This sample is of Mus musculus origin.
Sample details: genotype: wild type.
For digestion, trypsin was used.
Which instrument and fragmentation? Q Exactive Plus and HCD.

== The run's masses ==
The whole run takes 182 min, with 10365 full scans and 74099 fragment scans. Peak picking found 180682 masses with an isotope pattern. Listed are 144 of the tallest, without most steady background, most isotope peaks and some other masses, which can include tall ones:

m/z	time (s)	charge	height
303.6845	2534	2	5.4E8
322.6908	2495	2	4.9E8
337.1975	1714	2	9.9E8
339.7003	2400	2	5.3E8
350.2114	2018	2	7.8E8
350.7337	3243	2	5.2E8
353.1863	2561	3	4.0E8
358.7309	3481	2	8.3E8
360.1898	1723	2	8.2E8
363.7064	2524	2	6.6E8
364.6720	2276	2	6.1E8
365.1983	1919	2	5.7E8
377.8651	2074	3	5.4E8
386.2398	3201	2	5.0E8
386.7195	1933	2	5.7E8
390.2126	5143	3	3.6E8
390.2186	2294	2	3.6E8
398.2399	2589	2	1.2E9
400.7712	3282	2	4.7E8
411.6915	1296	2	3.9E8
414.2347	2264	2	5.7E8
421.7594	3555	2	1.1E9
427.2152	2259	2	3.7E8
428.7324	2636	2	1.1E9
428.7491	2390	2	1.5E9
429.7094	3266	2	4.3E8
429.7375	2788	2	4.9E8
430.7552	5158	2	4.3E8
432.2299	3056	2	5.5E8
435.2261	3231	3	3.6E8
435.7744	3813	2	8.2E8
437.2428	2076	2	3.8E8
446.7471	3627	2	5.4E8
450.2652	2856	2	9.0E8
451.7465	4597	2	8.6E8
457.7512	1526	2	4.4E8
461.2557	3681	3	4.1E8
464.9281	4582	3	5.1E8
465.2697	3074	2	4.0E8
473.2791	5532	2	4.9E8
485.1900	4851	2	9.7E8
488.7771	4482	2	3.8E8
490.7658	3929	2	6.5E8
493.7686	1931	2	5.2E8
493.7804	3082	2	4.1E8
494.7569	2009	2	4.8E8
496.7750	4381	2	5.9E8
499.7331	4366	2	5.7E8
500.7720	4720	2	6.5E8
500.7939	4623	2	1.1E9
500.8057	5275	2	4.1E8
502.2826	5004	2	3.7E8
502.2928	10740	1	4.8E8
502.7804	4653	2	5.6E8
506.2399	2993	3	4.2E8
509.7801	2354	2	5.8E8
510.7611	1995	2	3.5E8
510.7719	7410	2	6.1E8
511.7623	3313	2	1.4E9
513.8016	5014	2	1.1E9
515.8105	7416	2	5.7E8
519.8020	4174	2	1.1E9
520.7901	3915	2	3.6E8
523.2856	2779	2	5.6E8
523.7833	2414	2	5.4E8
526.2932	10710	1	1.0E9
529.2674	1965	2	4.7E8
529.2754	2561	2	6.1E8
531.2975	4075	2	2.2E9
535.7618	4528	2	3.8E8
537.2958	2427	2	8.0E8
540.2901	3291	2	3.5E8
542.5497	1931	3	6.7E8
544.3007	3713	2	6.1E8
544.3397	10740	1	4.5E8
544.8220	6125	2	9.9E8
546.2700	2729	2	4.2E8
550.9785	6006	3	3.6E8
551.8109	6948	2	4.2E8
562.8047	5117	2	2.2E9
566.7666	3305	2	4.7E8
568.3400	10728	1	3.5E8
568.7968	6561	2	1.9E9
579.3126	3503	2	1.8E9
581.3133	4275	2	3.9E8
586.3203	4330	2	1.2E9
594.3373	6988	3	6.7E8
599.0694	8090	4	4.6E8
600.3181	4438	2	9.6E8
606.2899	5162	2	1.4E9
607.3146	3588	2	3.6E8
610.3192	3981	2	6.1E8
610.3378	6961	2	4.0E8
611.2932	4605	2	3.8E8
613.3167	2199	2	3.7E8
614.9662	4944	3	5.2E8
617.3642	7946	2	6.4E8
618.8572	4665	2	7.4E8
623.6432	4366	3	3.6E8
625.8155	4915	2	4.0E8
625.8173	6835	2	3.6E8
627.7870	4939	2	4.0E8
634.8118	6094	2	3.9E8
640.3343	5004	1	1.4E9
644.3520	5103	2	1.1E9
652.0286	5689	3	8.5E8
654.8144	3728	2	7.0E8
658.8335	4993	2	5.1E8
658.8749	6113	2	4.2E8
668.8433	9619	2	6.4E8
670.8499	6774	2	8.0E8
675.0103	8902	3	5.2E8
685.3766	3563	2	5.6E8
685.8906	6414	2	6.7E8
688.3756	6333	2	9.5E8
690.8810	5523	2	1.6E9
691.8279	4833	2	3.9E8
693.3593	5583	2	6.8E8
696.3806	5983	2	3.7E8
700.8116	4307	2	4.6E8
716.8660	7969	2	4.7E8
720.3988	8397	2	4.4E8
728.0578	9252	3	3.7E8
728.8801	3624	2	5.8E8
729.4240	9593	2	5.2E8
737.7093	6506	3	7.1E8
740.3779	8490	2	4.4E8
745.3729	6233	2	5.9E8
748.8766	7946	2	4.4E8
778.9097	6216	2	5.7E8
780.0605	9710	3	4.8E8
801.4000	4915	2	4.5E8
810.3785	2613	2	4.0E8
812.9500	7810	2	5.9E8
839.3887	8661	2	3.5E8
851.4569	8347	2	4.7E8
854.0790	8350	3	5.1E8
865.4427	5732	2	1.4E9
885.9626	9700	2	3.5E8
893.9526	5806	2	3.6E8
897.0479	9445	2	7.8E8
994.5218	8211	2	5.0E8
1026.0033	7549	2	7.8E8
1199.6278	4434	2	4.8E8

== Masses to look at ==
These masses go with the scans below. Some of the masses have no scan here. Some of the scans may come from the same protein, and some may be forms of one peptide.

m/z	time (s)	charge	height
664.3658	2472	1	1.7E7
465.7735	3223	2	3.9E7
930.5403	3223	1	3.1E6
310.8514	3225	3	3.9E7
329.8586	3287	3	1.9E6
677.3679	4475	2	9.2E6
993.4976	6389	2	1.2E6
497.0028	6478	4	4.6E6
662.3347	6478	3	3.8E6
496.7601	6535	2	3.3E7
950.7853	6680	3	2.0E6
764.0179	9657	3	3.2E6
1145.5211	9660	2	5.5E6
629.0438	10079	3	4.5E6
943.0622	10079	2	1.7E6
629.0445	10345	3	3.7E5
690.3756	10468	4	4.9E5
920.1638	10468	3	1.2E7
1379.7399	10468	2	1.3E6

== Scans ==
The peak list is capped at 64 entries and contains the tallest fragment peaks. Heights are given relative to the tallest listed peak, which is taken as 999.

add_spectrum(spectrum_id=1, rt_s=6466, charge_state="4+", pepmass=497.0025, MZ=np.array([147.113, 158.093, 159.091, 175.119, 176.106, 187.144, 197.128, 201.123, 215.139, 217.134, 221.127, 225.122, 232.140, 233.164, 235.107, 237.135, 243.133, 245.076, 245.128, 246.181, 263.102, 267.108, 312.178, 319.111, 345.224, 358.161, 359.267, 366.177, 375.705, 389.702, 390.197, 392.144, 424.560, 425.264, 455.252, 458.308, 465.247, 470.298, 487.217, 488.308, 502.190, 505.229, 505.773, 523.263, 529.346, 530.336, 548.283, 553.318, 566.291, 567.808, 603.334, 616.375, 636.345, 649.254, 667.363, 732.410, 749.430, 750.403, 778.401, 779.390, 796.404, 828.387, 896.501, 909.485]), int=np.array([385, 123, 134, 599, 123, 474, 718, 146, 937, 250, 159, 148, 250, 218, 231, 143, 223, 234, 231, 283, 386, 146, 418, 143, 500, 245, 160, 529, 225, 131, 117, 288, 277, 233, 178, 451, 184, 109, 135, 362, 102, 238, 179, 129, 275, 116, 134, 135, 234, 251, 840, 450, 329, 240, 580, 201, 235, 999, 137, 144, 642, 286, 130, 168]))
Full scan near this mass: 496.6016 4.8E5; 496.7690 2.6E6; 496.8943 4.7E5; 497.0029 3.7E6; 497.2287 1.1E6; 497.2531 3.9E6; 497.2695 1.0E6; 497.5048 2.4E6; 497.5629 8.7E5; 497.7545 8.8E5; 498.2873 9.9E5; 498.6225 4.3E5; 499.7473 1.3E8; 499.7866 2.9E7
Ion assignments: 175.12: y1+ +R | 312.18: y2+ +H | 425.26: y3+ +I | 553.32: y4+ +Q | 667.36: y5+ +N | 796.40: y6+ +E | 909.49: y7+ +L | 455.25: y7++ | 505.77: y8++ +T | 366.18: b3+ +VEH | 465.25: b4+ +V | 566.29: b5+ +T | 828.39: b7+ +FN[Deamidated] | 158.09: y1-NH3+ | 778.40: y6-H2O+ | 779.39: y6-NH3+ | 389.70: y6-H2O++ | 390.20: y6-NH3++ | 548.28: b5-H2O+ | 201.12: a2+
Ranked matches: {"VEHVTFN[Deamidated]FTLENQIHR": 0.95}

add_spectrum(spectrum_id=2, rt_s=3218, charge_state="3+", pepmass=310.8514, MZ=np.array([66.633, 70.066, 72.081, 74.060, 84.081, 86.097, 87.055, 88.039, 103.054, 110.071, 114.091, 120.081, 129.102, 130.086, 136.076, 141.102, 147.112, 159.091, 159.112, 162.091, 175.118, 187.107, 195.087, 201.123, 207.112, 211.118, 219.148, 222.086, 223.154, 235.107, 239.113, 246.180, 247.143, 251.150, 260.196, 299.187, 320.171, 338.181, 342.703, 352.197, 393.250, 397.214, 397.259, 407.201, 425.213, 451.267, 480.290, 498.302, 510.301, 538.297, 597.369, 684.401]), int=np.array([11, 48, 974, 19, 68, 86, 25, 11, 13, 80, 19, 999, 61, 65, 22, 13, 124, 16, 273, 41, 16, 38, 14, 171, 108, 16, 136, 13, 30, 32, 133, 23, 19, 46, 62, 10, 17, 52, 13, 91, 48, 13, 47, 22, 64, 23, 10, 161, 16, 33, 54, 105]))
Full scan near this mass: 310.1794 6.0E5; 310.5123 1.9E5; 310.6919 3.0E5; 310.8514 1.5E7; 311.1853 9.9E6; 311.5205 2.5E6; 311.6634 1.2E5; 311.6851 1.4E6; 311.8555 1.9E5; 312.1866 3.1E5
Ion assignments: 147.11: y1+ +K | 74.06: y1++ | 260.20: y2+ +I | 397.26: y3+ +H | 498.30: y4+ +T | 597.37: y5+ +V | 299.19: y5++ | 684.40: y6+ +S | 342.70: y6++ | 247.14: b2+ +VF | 129.10: y1-H2O+ | 130.09: y1-NH3+ | 480.29: y4-H2O+ | 219.15: a2+ | 159.11: internal SV-CO | 187.11: internal SV | 201.12: internal VT | 207.11: internal FS-CO | 211.12: internal TH-CO | 223.15: internal HI-CO | 235.11: internal FS | 239.11: internal TH | 251.15: internal HI | 320.17: internal VTH-H2O | 338.18: internal VTH | 352.20: internal THI | 425.21: internal SVTH | 451.27: internal VTHI | 72.08: V immonium | 84.08: K-NH3 immonium | 86.10: L/I immonium | 110.07: H immonium | 120.08: F immonium
Ranked matches: {"VFSVTHIK": 0.99}

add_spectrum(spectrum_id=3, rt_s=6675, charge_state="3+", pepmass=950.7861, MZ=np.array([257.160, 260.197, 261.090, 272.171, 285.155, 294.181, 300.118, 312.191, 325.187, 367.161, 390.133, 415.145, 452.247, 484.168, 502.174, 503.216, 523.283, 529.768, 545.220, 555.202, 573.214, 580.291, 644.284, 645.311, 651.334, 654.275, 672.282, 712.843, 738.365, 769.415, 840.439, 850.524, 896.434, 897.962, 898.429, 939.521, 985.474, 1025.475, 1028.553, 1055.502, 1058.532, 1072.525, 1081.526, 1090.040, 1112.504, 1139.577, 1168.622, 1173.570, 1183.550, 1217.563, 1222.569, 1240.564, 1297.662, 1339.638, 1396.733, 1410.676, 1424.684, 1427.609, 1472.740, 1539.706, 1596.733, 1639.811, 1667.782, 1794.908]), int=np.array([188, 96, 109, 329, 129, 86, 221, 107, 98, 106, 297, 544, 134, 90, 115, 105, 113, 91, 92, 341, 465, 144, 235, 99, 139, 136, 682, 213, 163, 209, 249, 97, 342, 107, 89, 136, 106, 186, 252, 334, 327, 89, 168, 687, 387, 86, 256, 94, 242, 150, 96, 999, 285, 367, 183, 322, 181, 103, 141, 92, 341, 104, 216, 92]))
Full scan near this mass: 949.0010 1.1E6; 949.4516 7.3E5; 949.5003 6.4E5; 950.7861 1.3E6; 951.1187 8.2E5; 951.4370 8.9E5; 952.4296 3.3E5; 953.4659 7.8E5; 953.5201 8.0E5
Ion assignments: 272.17: y2+ +PR | 580.29: y5+ +GNH | 651.33: y6+ +A | 738.37: y7+ +S | 896.43: y9+ +GT | 1025.48: y10+ +E | 1112.50: y11+ +S | 1183.55: y12+ +A | 1240.56: y13+ +G | 1339.64: y14+ +V | 1410.68: y15+ +A | 1539.71: y16+ +E | 1596.73: y17+ +G | 1090.04: y23++ | 1139.58: y24++ +V | 300.12: b3+ +PSD | 415.15: b4+ +D | 502.17: b5+ +S | 573.21: b6+ +A | 672.28: b7+ +V | 1222.57: y13-H2O+ | 1081.53: y23-NH3++ | 484.17: b5-H2O+ | 555.20: b6-H2O+ | 654.28: b7-H2O+ | 545.22: a6+ | 644.28: a7+ | 294.18: internal PLT-H2O | 312.19: internal PLT
Ranked matches: {"PSDDSAVPLTSLAGEAVGASEGTSAGNHPR": 0.99}

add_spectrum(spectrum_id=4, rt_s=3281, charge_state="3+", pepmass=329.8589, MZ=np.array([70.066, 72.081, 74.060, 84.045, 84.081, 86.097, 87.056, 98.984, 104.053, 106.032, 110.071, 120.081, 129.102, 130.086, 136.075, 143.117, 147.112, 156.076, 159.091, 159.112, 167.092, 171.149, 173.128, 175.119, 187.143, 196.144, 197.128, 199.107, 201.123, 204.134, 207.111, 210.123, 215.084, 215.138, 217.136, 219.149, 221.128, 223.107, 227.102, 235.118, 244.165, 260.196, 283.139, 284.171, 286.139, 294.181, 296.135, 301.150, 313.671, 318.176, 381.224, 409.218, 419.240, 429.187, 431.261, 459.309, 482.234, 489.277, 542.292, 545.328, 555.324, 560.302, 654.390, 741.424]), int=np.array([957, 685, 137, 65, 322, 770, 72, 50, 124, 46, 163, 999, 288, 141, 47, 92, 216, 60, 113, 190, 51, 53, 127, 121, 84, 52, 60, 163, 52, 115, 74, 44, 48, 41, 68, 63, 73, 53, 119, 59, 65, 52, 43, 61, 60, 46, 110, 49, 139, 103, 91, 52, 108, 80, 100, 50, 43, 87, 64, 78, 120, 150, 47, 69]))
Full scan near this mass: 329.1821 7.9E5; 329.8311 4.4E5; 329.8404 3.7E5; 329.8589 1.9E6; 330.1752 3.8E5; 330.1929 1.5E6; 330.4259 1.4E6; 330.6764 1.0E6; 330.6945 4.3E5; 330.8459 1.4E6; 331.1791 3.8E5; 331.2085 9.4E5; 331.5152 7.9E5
Against scan 2, the neutral mass is about 57.02 Da heavier. Recurring here: scan 2's y1+, y1++ and y2+. Moved by the same mass: that scan's y4+ to 555.32, y5+ to 654.39, y6+ to 741.42.
Ion assignments: 147.11: y1+ +K | 74.06: y1++ | 260.20: y2+ +I | 555.32: y4+ +TH[Carbamidomethyl] | 654.39: y5+ +V | 741.42: y6+ +S | 129.10: y1-H2O+ | 130.09: y1-NH3+ | 219.15: a2+ | 409.22: internal TH[Carbamidomethyl]I | 482.23: internal SVTH[Carbamidomethyl] | 72.08: V immonium | 84.08: K-NH3 immonium | 86.10: L/I immonium | 110.07: H immonium | 120.08: F immonium
Ranked matches: {"VFSVTH[Carbamidomethyl]IK": 0.75}

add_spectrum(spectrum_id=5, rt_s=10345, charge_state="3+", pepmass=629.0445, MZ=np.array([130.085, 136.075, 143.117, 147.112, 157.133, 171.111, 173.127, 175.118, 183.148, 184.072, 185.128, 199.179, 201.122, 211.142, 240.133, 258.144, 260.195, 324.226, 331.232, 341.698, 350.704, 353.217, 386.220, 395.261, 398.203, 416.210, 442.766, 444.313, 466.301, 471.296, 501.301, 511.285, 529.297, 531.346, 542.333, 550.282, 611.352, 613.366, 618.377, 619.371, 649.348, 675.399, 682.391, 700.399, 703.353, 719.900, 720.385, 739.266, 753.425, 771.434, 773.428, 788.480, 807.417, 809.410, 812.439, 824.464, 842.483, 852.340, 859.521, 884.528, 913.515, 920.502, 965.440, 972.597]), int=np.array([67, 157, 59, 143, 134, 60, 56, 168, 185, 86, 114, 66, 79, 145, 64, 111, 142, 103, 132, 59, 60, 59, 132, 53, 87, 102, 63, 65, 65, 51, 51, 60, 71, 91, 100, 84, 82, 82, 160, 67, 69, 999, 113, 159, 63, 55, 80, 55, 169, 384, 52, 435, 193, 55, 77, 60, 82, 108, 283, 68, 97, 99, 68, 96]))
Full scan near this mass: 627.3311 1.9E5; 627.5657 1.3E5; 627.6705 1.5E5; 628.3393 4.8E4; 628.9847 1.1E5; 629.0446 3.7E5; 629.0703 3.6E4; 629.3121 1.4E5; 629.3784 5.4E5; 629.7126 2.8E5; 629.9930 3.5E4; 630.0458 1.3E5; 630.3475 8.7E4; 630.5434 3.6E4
Ion assignments: 147.11: y1+ +K | 260.20: y2+ +L | 331.23: y3+ +A | 444.31: y4+ +L | 531.35: y5+ +S | 618.38: y6+ +S | 675.40: y7+ +G | 788.48: y8+ +L | 859.52: y9+ +A | 972.60: y10+ +L | 240.13: b3+ +AAP | 353.22: b4+ +I | 466.30: b5+ +L | 613.37: b6+ +F | 771.43: b8+ +AS | 913.52: b10+ +AA | 130.09: y1-NH3+ | 753.43: b8-H2O+ | 824.46: b9-H2O+ | 143.12: internal LG-CO | 157.13: internal AL-CO | 171.11: internal LG | 173.13: internal SL-CO | 183.15: internal PI-CO | 185.13: internal AL | 201.12: internal SL | 211.14: internal PI | 258.14: internal LGS | 324.23: internal PIL | 395.26: internal APIL | 471.30: internal PILF | 542.33: internal PILFA
Ranked matches: {"AAPILFASAALALGSSLALK": 0.98}

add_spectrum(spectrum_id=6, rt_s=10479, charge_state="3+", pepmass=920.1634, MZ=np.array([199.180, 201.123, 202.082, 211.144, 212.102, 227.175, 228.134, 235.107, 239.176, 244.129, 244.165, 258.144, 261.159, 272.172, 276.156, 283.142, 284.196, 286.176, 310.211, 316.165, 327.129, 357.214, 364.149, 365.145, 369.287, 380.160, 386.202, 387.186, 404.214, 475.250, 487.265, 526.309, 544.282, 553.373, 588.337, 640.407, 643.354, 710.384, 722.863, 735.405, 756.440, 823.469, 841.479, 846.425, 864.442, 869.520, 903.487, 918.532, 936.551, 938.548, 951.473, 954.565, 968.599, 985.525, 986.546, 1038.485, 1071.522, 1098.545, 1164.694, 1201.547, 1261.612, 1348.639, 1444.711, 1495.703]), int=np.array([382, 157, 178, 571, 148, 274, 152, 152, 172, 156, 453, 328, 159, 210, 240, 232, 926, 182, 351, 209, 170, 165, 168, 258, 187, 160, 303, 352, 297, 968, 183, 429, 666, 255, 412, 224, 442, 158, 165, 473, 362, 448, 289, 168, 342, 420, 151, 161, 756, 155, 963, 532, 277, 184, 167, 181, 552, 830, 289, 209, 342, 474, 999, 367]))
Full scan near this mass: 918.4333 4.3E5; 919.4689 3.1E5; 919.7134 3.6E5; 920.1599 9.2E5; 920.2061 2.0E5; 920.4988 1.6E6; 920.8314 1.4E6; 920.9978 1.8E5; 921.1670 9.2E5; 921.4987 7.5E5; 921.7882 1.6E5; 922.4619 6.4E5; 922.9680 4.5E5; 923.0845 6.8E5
Ion assignments: 276.16: y2+ +EK | 404.21: y3+ +Q | 475.25: y4+ +A | 588.34: y5+ +L | 735.41: y6+ +F | 864.44: y7+ +E | 951.47: y8+ +S | 1098.55: y9+ +F | 1261.61: y10+ +Y | 1348.64: y11+ +S | 1495.70: y12+ +F | 227.18: b2+ +LL | 640.41: b7+ | 841.48: b10+ +GGS | 954.57: b11+ +I | 1164.69: b13+ +PI | 258.14: y2-H2O+ | 386.20: y3-H2O+ | 387.19: y3-NH3+ | 846.43: y7-H2O+ | 823.47: b10-H2O+ | 936.55: b11-H2O+ | 199.18: a2+ | 201.12: internal LS | 202.08: internal GGS | 211.14: internal IP | 228.13: internal GIG | 235.11: internal FS | 244.13: internal SGV | 261.16: internal FL | 310.21: internal PIV | 357.21: internal LSGV | 364.15: internal FSE
Ranked matches: {"LLSGVGIGGSIPIVFSYFSEFLAQEK": 0.99}

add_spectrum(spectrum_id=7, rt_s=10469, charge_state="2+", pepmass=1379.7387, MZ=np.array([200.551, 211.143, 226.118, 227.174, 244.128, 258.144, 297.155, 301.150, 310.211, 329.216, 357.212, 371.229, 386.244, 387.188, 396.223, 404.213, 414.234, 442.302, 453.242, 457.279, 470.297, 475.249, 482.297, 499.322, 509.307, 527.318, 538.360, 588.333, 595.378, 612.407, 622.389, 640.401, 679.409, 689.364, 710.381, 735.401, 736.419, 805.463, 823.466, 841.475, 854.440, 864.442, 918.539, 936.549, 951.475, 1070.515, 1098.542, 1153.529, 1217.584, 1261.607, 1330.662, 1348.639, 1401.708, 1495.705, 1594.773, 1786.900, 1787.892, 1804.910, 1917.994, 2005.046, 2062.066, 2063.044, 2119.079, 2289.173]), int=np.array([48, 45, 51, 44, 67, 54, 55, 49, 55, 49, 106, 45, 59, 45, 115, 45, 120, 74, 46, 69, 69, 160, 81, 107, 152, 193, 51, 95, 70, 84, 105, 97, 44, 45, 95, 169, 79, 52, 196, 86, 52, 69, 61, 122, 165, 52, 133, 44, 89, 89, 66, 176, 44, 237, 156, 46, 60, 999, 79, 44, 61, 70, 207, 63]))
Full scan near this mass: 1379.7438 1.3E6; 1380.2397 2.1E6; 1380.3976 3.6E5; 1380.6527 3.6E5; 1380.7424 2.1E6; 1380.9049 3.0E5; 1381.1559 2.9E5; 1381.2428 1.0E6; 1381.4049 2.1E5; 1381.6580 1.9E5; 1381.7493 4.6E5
The same neutral mass as scan 6, at another charge and at about the same time. Shared peaks include scan 6's y5+, y6+, y7+, y8+, y9+, y10+, y11+ and y12+.
Ion assignments: 404.21: y3+ +QEK | 475.25: y4+ +A | 588.33: y5+ +L | 735.40: y6+ +F | 864.44: y7+ +E | 951.48: y8+ +S | 1098.54: y9+ +F | 1261.61: y10+ +Y | 1348.64: y11+ +S | 1495.71: y12+ +F | 1594.77: y13+ +V | 854.44: y14++ +I | 1804.91: y15+ +P | 1917.99: y16+ +I | 2119.08: y19+ +GGS | 2289.17: y21+ +GI | 227.17: b2+ +LL | 371.23: b4+ +SG | 470.30: b5+ +V | 527.32: b6+ +G | 640.40: b7+ +I | 841.48: b10+ +GGS | 258.14: y2-H2O+ | 387.19: y3-NH3+ | 1786.90: y15-H2O+ | 1787.89: y15-NH3+ | 509.31: b6-H2O+ | 622.39: b7-H2O+ | 679.41: b8-H2O+ | 823.47: b10-H2O+ | 936.55: b11-H2O+ | 442.30: a5+ | 499.32: a6+ | 612.41: a7+ | 211.14: internal IP | 226.12: internal SGV-H2O | 244.13: internal SGV | 301.15: internal SGVG | 310.21: internal PIV | 357.21: internal LSGV | 457.28: internal PIVF
Ranked matches: {"LLSGVGIGGSIPIVFSYFSEFLAQEK": 0.99}

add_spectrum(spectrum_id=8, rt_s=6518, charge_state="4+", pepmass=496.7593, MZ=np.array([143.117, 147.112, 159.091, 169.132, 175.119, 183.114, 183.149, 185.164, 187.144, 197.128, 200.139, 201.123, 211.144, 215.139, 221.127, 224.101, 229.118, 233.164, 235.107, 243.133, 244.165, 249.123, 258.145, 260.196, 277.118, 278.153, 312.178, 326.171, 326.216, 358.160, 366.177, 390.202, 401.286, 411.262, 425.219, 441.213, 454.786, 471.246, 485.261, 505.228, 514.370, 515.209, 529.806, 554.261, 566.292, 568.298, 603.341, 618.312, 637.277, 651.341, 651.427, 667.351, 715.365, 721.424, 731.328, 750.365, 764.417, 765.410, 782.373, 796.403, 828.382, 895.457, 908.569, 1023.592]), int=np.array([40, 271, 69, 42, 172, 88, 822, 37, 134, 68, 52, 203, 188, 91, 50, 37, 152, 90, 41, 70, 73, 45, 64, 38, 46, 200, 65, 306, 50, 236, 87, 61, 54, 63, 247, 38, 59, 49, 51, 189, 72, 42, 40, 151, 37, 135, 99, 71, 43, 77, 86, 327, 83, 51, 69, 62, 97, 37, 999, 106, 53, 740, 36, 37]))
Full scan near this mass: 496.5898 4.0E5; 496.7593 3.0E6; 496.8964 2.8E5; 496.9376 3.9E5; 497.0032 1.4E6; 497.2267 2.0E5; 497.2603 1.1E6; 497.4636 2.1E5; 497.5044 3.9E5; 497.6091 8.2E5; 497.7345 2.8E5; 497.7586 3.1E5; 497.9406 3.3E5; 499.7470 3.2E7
Against scan 1, this peptide measures about 0.97 Da lighter. The peaks in common include scan 1's b3+, b5+, y1+, y2+ and y6+.
Ion assignments: 175.12: y1+ +R | 312.18: y2+ +H | 796.40: y6+ | 229.12: b2+ +VE | 366.18: b3+ +H | 566.29: b5+ +VT | 201.12: a2+
Ranked matches: {"VEHVTFNFTLENQIHR": 0.90}

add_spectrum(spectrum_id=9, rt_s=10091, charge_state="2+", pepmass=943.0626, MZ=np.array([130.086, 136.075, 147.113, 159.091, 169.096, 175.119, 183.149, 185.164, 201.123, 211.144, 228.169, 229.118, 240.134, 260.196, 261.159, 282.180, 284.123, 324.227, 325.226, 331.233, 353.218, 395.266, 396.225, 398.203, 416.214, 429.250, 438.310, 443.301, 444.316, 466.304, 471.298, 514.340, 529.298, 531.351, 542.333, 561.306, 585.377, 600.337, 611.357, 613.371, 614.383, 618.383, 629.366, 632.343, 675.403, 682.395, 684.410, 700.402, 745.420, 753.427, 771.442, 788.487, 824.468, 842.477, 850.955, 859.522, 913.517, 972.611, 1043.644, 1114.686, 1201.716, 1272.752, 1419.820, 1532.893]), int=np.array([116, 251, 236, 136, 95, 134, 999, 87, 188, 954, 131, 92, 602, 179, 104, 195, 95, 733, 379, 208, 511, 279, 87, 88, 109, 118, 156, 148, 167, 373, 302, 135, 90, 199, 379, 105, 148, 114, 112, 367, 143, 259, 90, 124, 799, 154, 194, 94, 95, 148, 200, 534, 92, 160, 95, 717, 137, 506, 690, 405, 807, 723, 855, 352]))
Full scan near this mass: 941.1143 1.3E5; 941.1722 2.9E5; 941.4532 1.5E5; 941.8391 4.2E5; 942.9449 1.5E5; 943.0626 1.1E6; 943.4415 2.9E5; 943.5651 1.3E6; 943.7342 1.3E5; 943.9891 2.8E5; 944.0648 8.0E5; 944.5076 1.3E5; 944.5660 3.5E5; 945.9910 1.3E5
Same neutral mass as scan 5, in a different charge state, but 4 min earlier. The peaks in common include that scan's y3+, y4+, y5+, y6+, y7+, y8+, y9+ and y10+.
Ion assignments: 147.11: y1+ +K | 260.20: y2+ +L | 331.23: y3+ +A | 444.32: y4+ +L | 531.35: y5+ +S | 618.38: y6+ +S | 675.40: y7+ +G | 788.49: y8+ +L | 859.52: y9+ +A | 972.61: y10+ +L | 1043.64: y11+ +A | 1114.69: y12+ +A | 1201.72: y13+ +S | 1272.75: y14+ +A | 1419.82: y15+ +F | 1532.89: y16+ +L | 240.13: b3+ +AAP | 353.22: b4+ +I | 466.30: b5+ +L | 613.37: b6+ +F | 684.41: b7+ +A | 771.44: b8+ +S | 842.48: b9+ +A | 913.52: b10+ +A | 130.09: y1-NH3+ | 753.43: b8-H2O+ | 824.47: b9-H2O+ | 325.23: a4+ | 438.31: a5+ | 585.38: a6+ | 169.10: internal AP | 183.15: internal PI-CO | 201.12: internal SL | 211.14: internal PI | 261.16: internal LF | 282.18: internal API | 324.23: internal PIL | 395.27: internal APIL | 471.30: internal PILF | 542.33: internal PILFA | 629.37: internal PILFAS
Ranked matches: {"AAPILFASAALALGSSLALK": 0.99}

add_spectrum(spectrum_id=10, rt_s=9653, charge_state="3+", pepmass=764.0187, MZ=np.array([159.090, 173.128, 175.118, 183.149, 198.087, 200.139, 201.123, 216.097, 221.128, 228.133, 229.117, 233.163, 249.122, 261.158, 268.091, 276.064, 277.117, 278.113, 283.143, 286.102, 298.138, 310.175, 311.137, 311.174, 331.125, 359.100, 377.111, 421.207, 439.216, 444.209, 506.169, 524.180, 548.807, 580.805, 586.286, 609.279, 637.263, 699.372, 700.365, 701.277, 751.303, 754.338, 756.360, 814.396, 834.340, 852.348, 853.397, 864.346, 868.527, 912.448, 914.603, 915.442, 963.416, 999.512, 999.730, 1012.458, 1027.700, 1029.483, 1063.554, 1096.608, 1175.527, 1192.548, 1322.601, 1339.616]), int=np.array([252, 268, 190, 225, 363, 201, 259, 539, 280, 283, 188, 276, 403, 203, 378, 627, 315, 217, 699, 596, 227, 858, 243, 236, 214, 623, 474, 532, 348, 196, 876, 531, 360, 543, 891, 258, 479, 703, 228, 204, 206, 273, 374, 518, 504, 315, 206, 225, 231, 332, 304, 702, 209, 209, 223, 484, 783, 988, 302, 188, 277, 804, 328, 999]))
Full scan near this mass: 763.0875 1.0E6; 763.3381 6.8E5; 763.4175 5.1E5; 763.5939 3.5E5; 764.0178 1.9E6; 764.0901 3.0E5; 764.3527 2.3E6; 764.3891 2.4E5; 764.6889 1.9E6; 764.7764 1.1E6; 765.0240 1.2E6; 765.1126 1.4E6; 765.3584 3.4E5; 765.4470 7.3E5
Ion assignments: 310.18: y2+ +YK | 439.22: y3+ +E | 586.29: y4+ +F | 699.37: y5+ +L | 814.40: y6+ +D | 915.44: y7+ +T | 1029.48: y8+ +N | 1192.55: y9+ +Y | 1339.62: y10+ +F | 276.06: b2+ +N[Deamidated]C[Carbamidomethyl] | 377.11: b3+ +T | 524.18: b4+ +F | 637.26: b5+ +I | 751.30: b6+ +N | 852.35: b7+ +T | 421.21: y3-H2O+ | 1012.46: y8-NH3+ | 1175.53: y9-NH3+ | 1322.60: y10-NH3+ | 359.10: b3-H2O+ | 506.17: b4-H2O+ | 834.34: b7-H2O+ | 173.13: internal TV-CO | 198.09: internal NT-H2O | 200.14: internal IN-CO | 201.12: internal TV | 216.10: internal NT | 221.13: internal TF-CO | 228.13: internal IN | 229.12: internal DL | 233.16: internal FI-CO | 249.12: internal TF | 261.16: internal FI | 277.12: internal FE | 278.11: internal YN | 283.14: internal FY-CO | 311.14: internal FY | 331.13: internal NTD | 444.21: internal NTDL
Ranked matches: {"N[Deamidated]C[Carbamidomethyl]TFINTVFYNTDLFEYK": 0.99}

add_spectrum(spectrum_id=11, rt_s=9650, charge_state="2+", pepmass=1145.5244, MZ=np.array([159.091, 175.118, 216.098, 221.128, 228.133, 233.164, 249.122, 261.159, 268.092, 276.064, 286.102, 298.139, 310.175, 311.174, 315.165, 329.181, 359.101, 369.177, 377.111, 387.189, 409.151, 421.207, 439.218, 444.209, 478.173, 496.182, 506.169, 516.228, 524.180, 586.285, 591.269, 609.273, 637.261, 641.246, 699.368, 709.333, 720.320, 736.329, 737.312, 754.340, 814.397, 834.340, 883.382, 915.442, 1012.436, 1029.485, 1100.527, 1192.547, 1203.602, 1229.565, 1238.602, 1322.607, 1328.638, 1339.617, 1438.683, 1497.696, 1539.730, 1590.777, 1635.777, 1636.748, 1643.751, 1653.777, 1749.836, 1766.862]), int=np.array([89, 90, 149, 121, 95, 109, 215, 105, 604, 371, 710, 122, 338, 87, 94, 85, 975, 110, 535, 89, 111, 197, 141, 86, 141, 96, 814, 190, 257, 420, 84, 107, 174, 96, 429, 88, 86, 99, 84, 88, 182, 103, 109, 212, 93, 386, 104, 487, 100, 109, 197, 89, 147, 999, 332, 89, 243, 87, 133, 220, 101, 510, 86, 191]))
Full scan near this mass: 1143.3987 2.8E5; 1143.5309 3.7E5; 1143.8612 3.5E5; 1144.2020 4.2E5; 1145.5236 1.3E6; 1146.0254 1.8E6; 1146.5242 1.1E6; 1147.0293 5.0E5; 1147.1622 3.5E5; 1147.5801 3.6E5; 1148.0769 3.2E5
Same neutral mass as scan 10, at another charge and at about the same time. Recurring here: scan 10's y3+, y4+, y5+, y6+, y7+, y8+, y9+ and y10+.
Ion assignments: 310.18: y2+ +YK | 439.22: y3+ +E | 586.29: y4+ +F | 699.37: y5+ +L | 814.40: y6+ +D | 915.44: y7+ +T | 1029.49: y8+ +N | 1192.55: y9+ +Y | 1339.62: y10+ +F | 1438.68: y11+ +V | 1539.73: y12+ +T | 1653.78: y13+ +N | 1766.86: y14+ +I | 276.06: b2+ +N[Deamidated]C[Carbamidomethyl] | 377.11: b3+ +T | 524.18: b4+ +F | 637.26: b5+ +I | 421.21: y3-H2O+ | 1635.78: y13-H2O+ | 1636.75: y13-NH3+ | 1749.84: y14-NH3+ | 359.10: b3-H2O+ | 506.17: b4-H2O+ | 834.34: b7-H2O+ | 496.18: a4+ | 216.10: internal NT | 221.13: internal TF-CO | 228.13: internal IN | 233.16: internal FI-CO | 249.12: internal TF | 261.16: internal FI | 315.17: internal NTV | 329.18: internal INT | 409.15: internal C[Carbamidomethyl]TF | 444.21: internal NTDL
Ranked matches: {"N[Deamidated]C[Carbamidomethyl]TFINTVFYNTDLFEYK": 0.99}

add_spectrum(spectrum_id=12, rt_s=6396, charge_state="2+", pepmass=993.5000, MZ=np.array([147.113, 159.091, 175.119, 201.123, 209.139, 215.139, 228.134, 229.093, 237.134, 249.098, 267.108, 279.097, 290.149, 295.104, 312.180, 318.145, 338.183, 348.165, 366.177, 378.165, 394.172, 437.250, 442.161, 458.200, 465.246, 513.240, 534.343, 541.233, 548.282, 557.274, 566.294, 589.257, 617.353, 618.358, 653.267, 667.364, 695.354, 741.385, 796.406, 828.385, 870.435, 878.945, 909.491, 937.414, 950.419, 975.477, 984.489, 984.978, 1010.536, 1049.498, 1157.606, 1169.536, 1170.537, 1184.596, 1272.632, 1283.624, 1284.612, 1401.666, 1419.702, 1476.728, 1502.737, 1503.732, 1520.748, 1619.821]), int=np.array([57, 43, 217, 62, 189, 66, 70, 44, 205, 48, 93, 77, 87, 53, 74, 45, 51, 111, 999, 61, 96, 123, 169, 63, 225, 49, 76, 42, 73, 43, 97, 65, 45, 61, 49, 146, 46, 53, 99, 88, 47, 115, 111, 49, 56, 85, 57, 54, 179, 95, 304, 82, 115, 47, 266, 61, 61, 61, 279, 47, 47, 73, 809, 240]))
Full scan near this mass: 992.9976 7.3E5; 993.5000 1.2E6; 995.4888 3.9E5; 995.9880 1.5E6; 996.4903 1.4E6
Ion assignments: 175.12: y1+ +R | 312.18: y2+ +H | 667.36: y5+ +NQI | 796.41: y6+ +E | 909.49: y7+ +L | 1010.54: y8+ +T | 1157.61: y9+ +F | 1272.63: y10+ +N[Deamidated] | 1419.70: y11+ +F | 1520.75: y12+ +T | 1619.82: y13+ +V | 878.95: y14++ +H | 366.18: b3+ +VEH | 465.25: b4+ +V | 566.29: b5+ +T | 828.39: b7+ +FN[Deamidated] | 1502.74: y12-H2O+ | 1503.73: y12-NH3+ | 870.44: y14-NH3++ | 348.17: b3-H2O+ | 548.28: b5-H2O+ | 695.35: b6-H2O+ | 201.12: a2+ | 338.18: a3+ | 437.25: a4+ | 984.49: parent-NH3++ | 209.14: internal HV-CO | 215.14: internal TL | 237.13: internal HV | 249.10: internal EH-H2O | 267.11: internal EH
Ranked matches: {"VEHVTFN[Deamidated]FTLENQIHR with an M+1 precursor": 0.90}

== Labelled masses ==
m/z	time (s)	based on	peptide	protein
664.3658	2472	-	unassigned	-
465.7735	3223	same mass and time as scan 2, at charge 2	VFSVTHIK	Sv2a
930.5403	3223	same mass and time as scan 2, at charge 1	VFSVTHIK	Sv2a
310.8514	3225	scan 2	VFSVTHIK	Sv2a
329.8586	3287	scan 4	VFSVTH[Carbamidomethyl]IK (uncertain)	Sv2a, if the peptide is right
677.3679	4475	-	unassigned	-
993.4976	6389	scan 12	VEHVTFN[Deamidated]FTLENQIHR with an M+1 precursor	Sv2a
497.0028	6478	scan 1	VEHVTFN[Deamidated]FTLENQIHR	Sv2a
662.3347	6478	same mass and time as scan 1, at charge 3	VEHVTFN[Deamidated]FTLENQIHR	Sv2a
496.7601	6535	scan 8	VEHVTFNFTLENQIHR	Sv2a
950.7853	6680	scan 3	PSDDSAVPLTSLAGEAVGASEGTSAGNHPR	Slc20a2
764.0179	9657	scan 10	N[Deamidated]C[Carbamidomethyl]TFINTVFYNTDLFEYK	Sv2a
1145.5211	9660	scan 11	N[Deamidated]C[Carbamidomethyl]TFINTVFYNTDLFEYK	Sv2a
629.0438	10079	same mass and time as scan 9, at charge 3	AAPILFASAALALGSSLALK	Sv2a
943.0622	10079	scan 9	AAPILFASAALALGSSLALK	Sv2a
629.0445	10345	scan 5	AAPILFASAALALGSSLALK	Sv2a
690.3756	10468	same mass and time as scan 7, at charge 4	LLSGVGIGGSIPIVFSYFSEFLAQEK	Sv2a
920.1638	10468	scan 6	LLSGVGIGGSIPIVFSYFSEFLAQEK	Sv2a
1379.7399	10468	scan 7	LLSGVGIGGSIPIVFSYFSEFLAQEK	Sv2a

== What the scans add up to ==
- Scans 1, 2, 5, 6, 7, 8, 9, 10, 11 and 12: 5 peptides of Synaptic vesicle glycoprotein 2A (Sv2a, Q9JIS5). These scans cover residues 263-288, 391-398, 492-507, 548-565 and 713-732 of its 742 residues. Scan 4 may belong here too.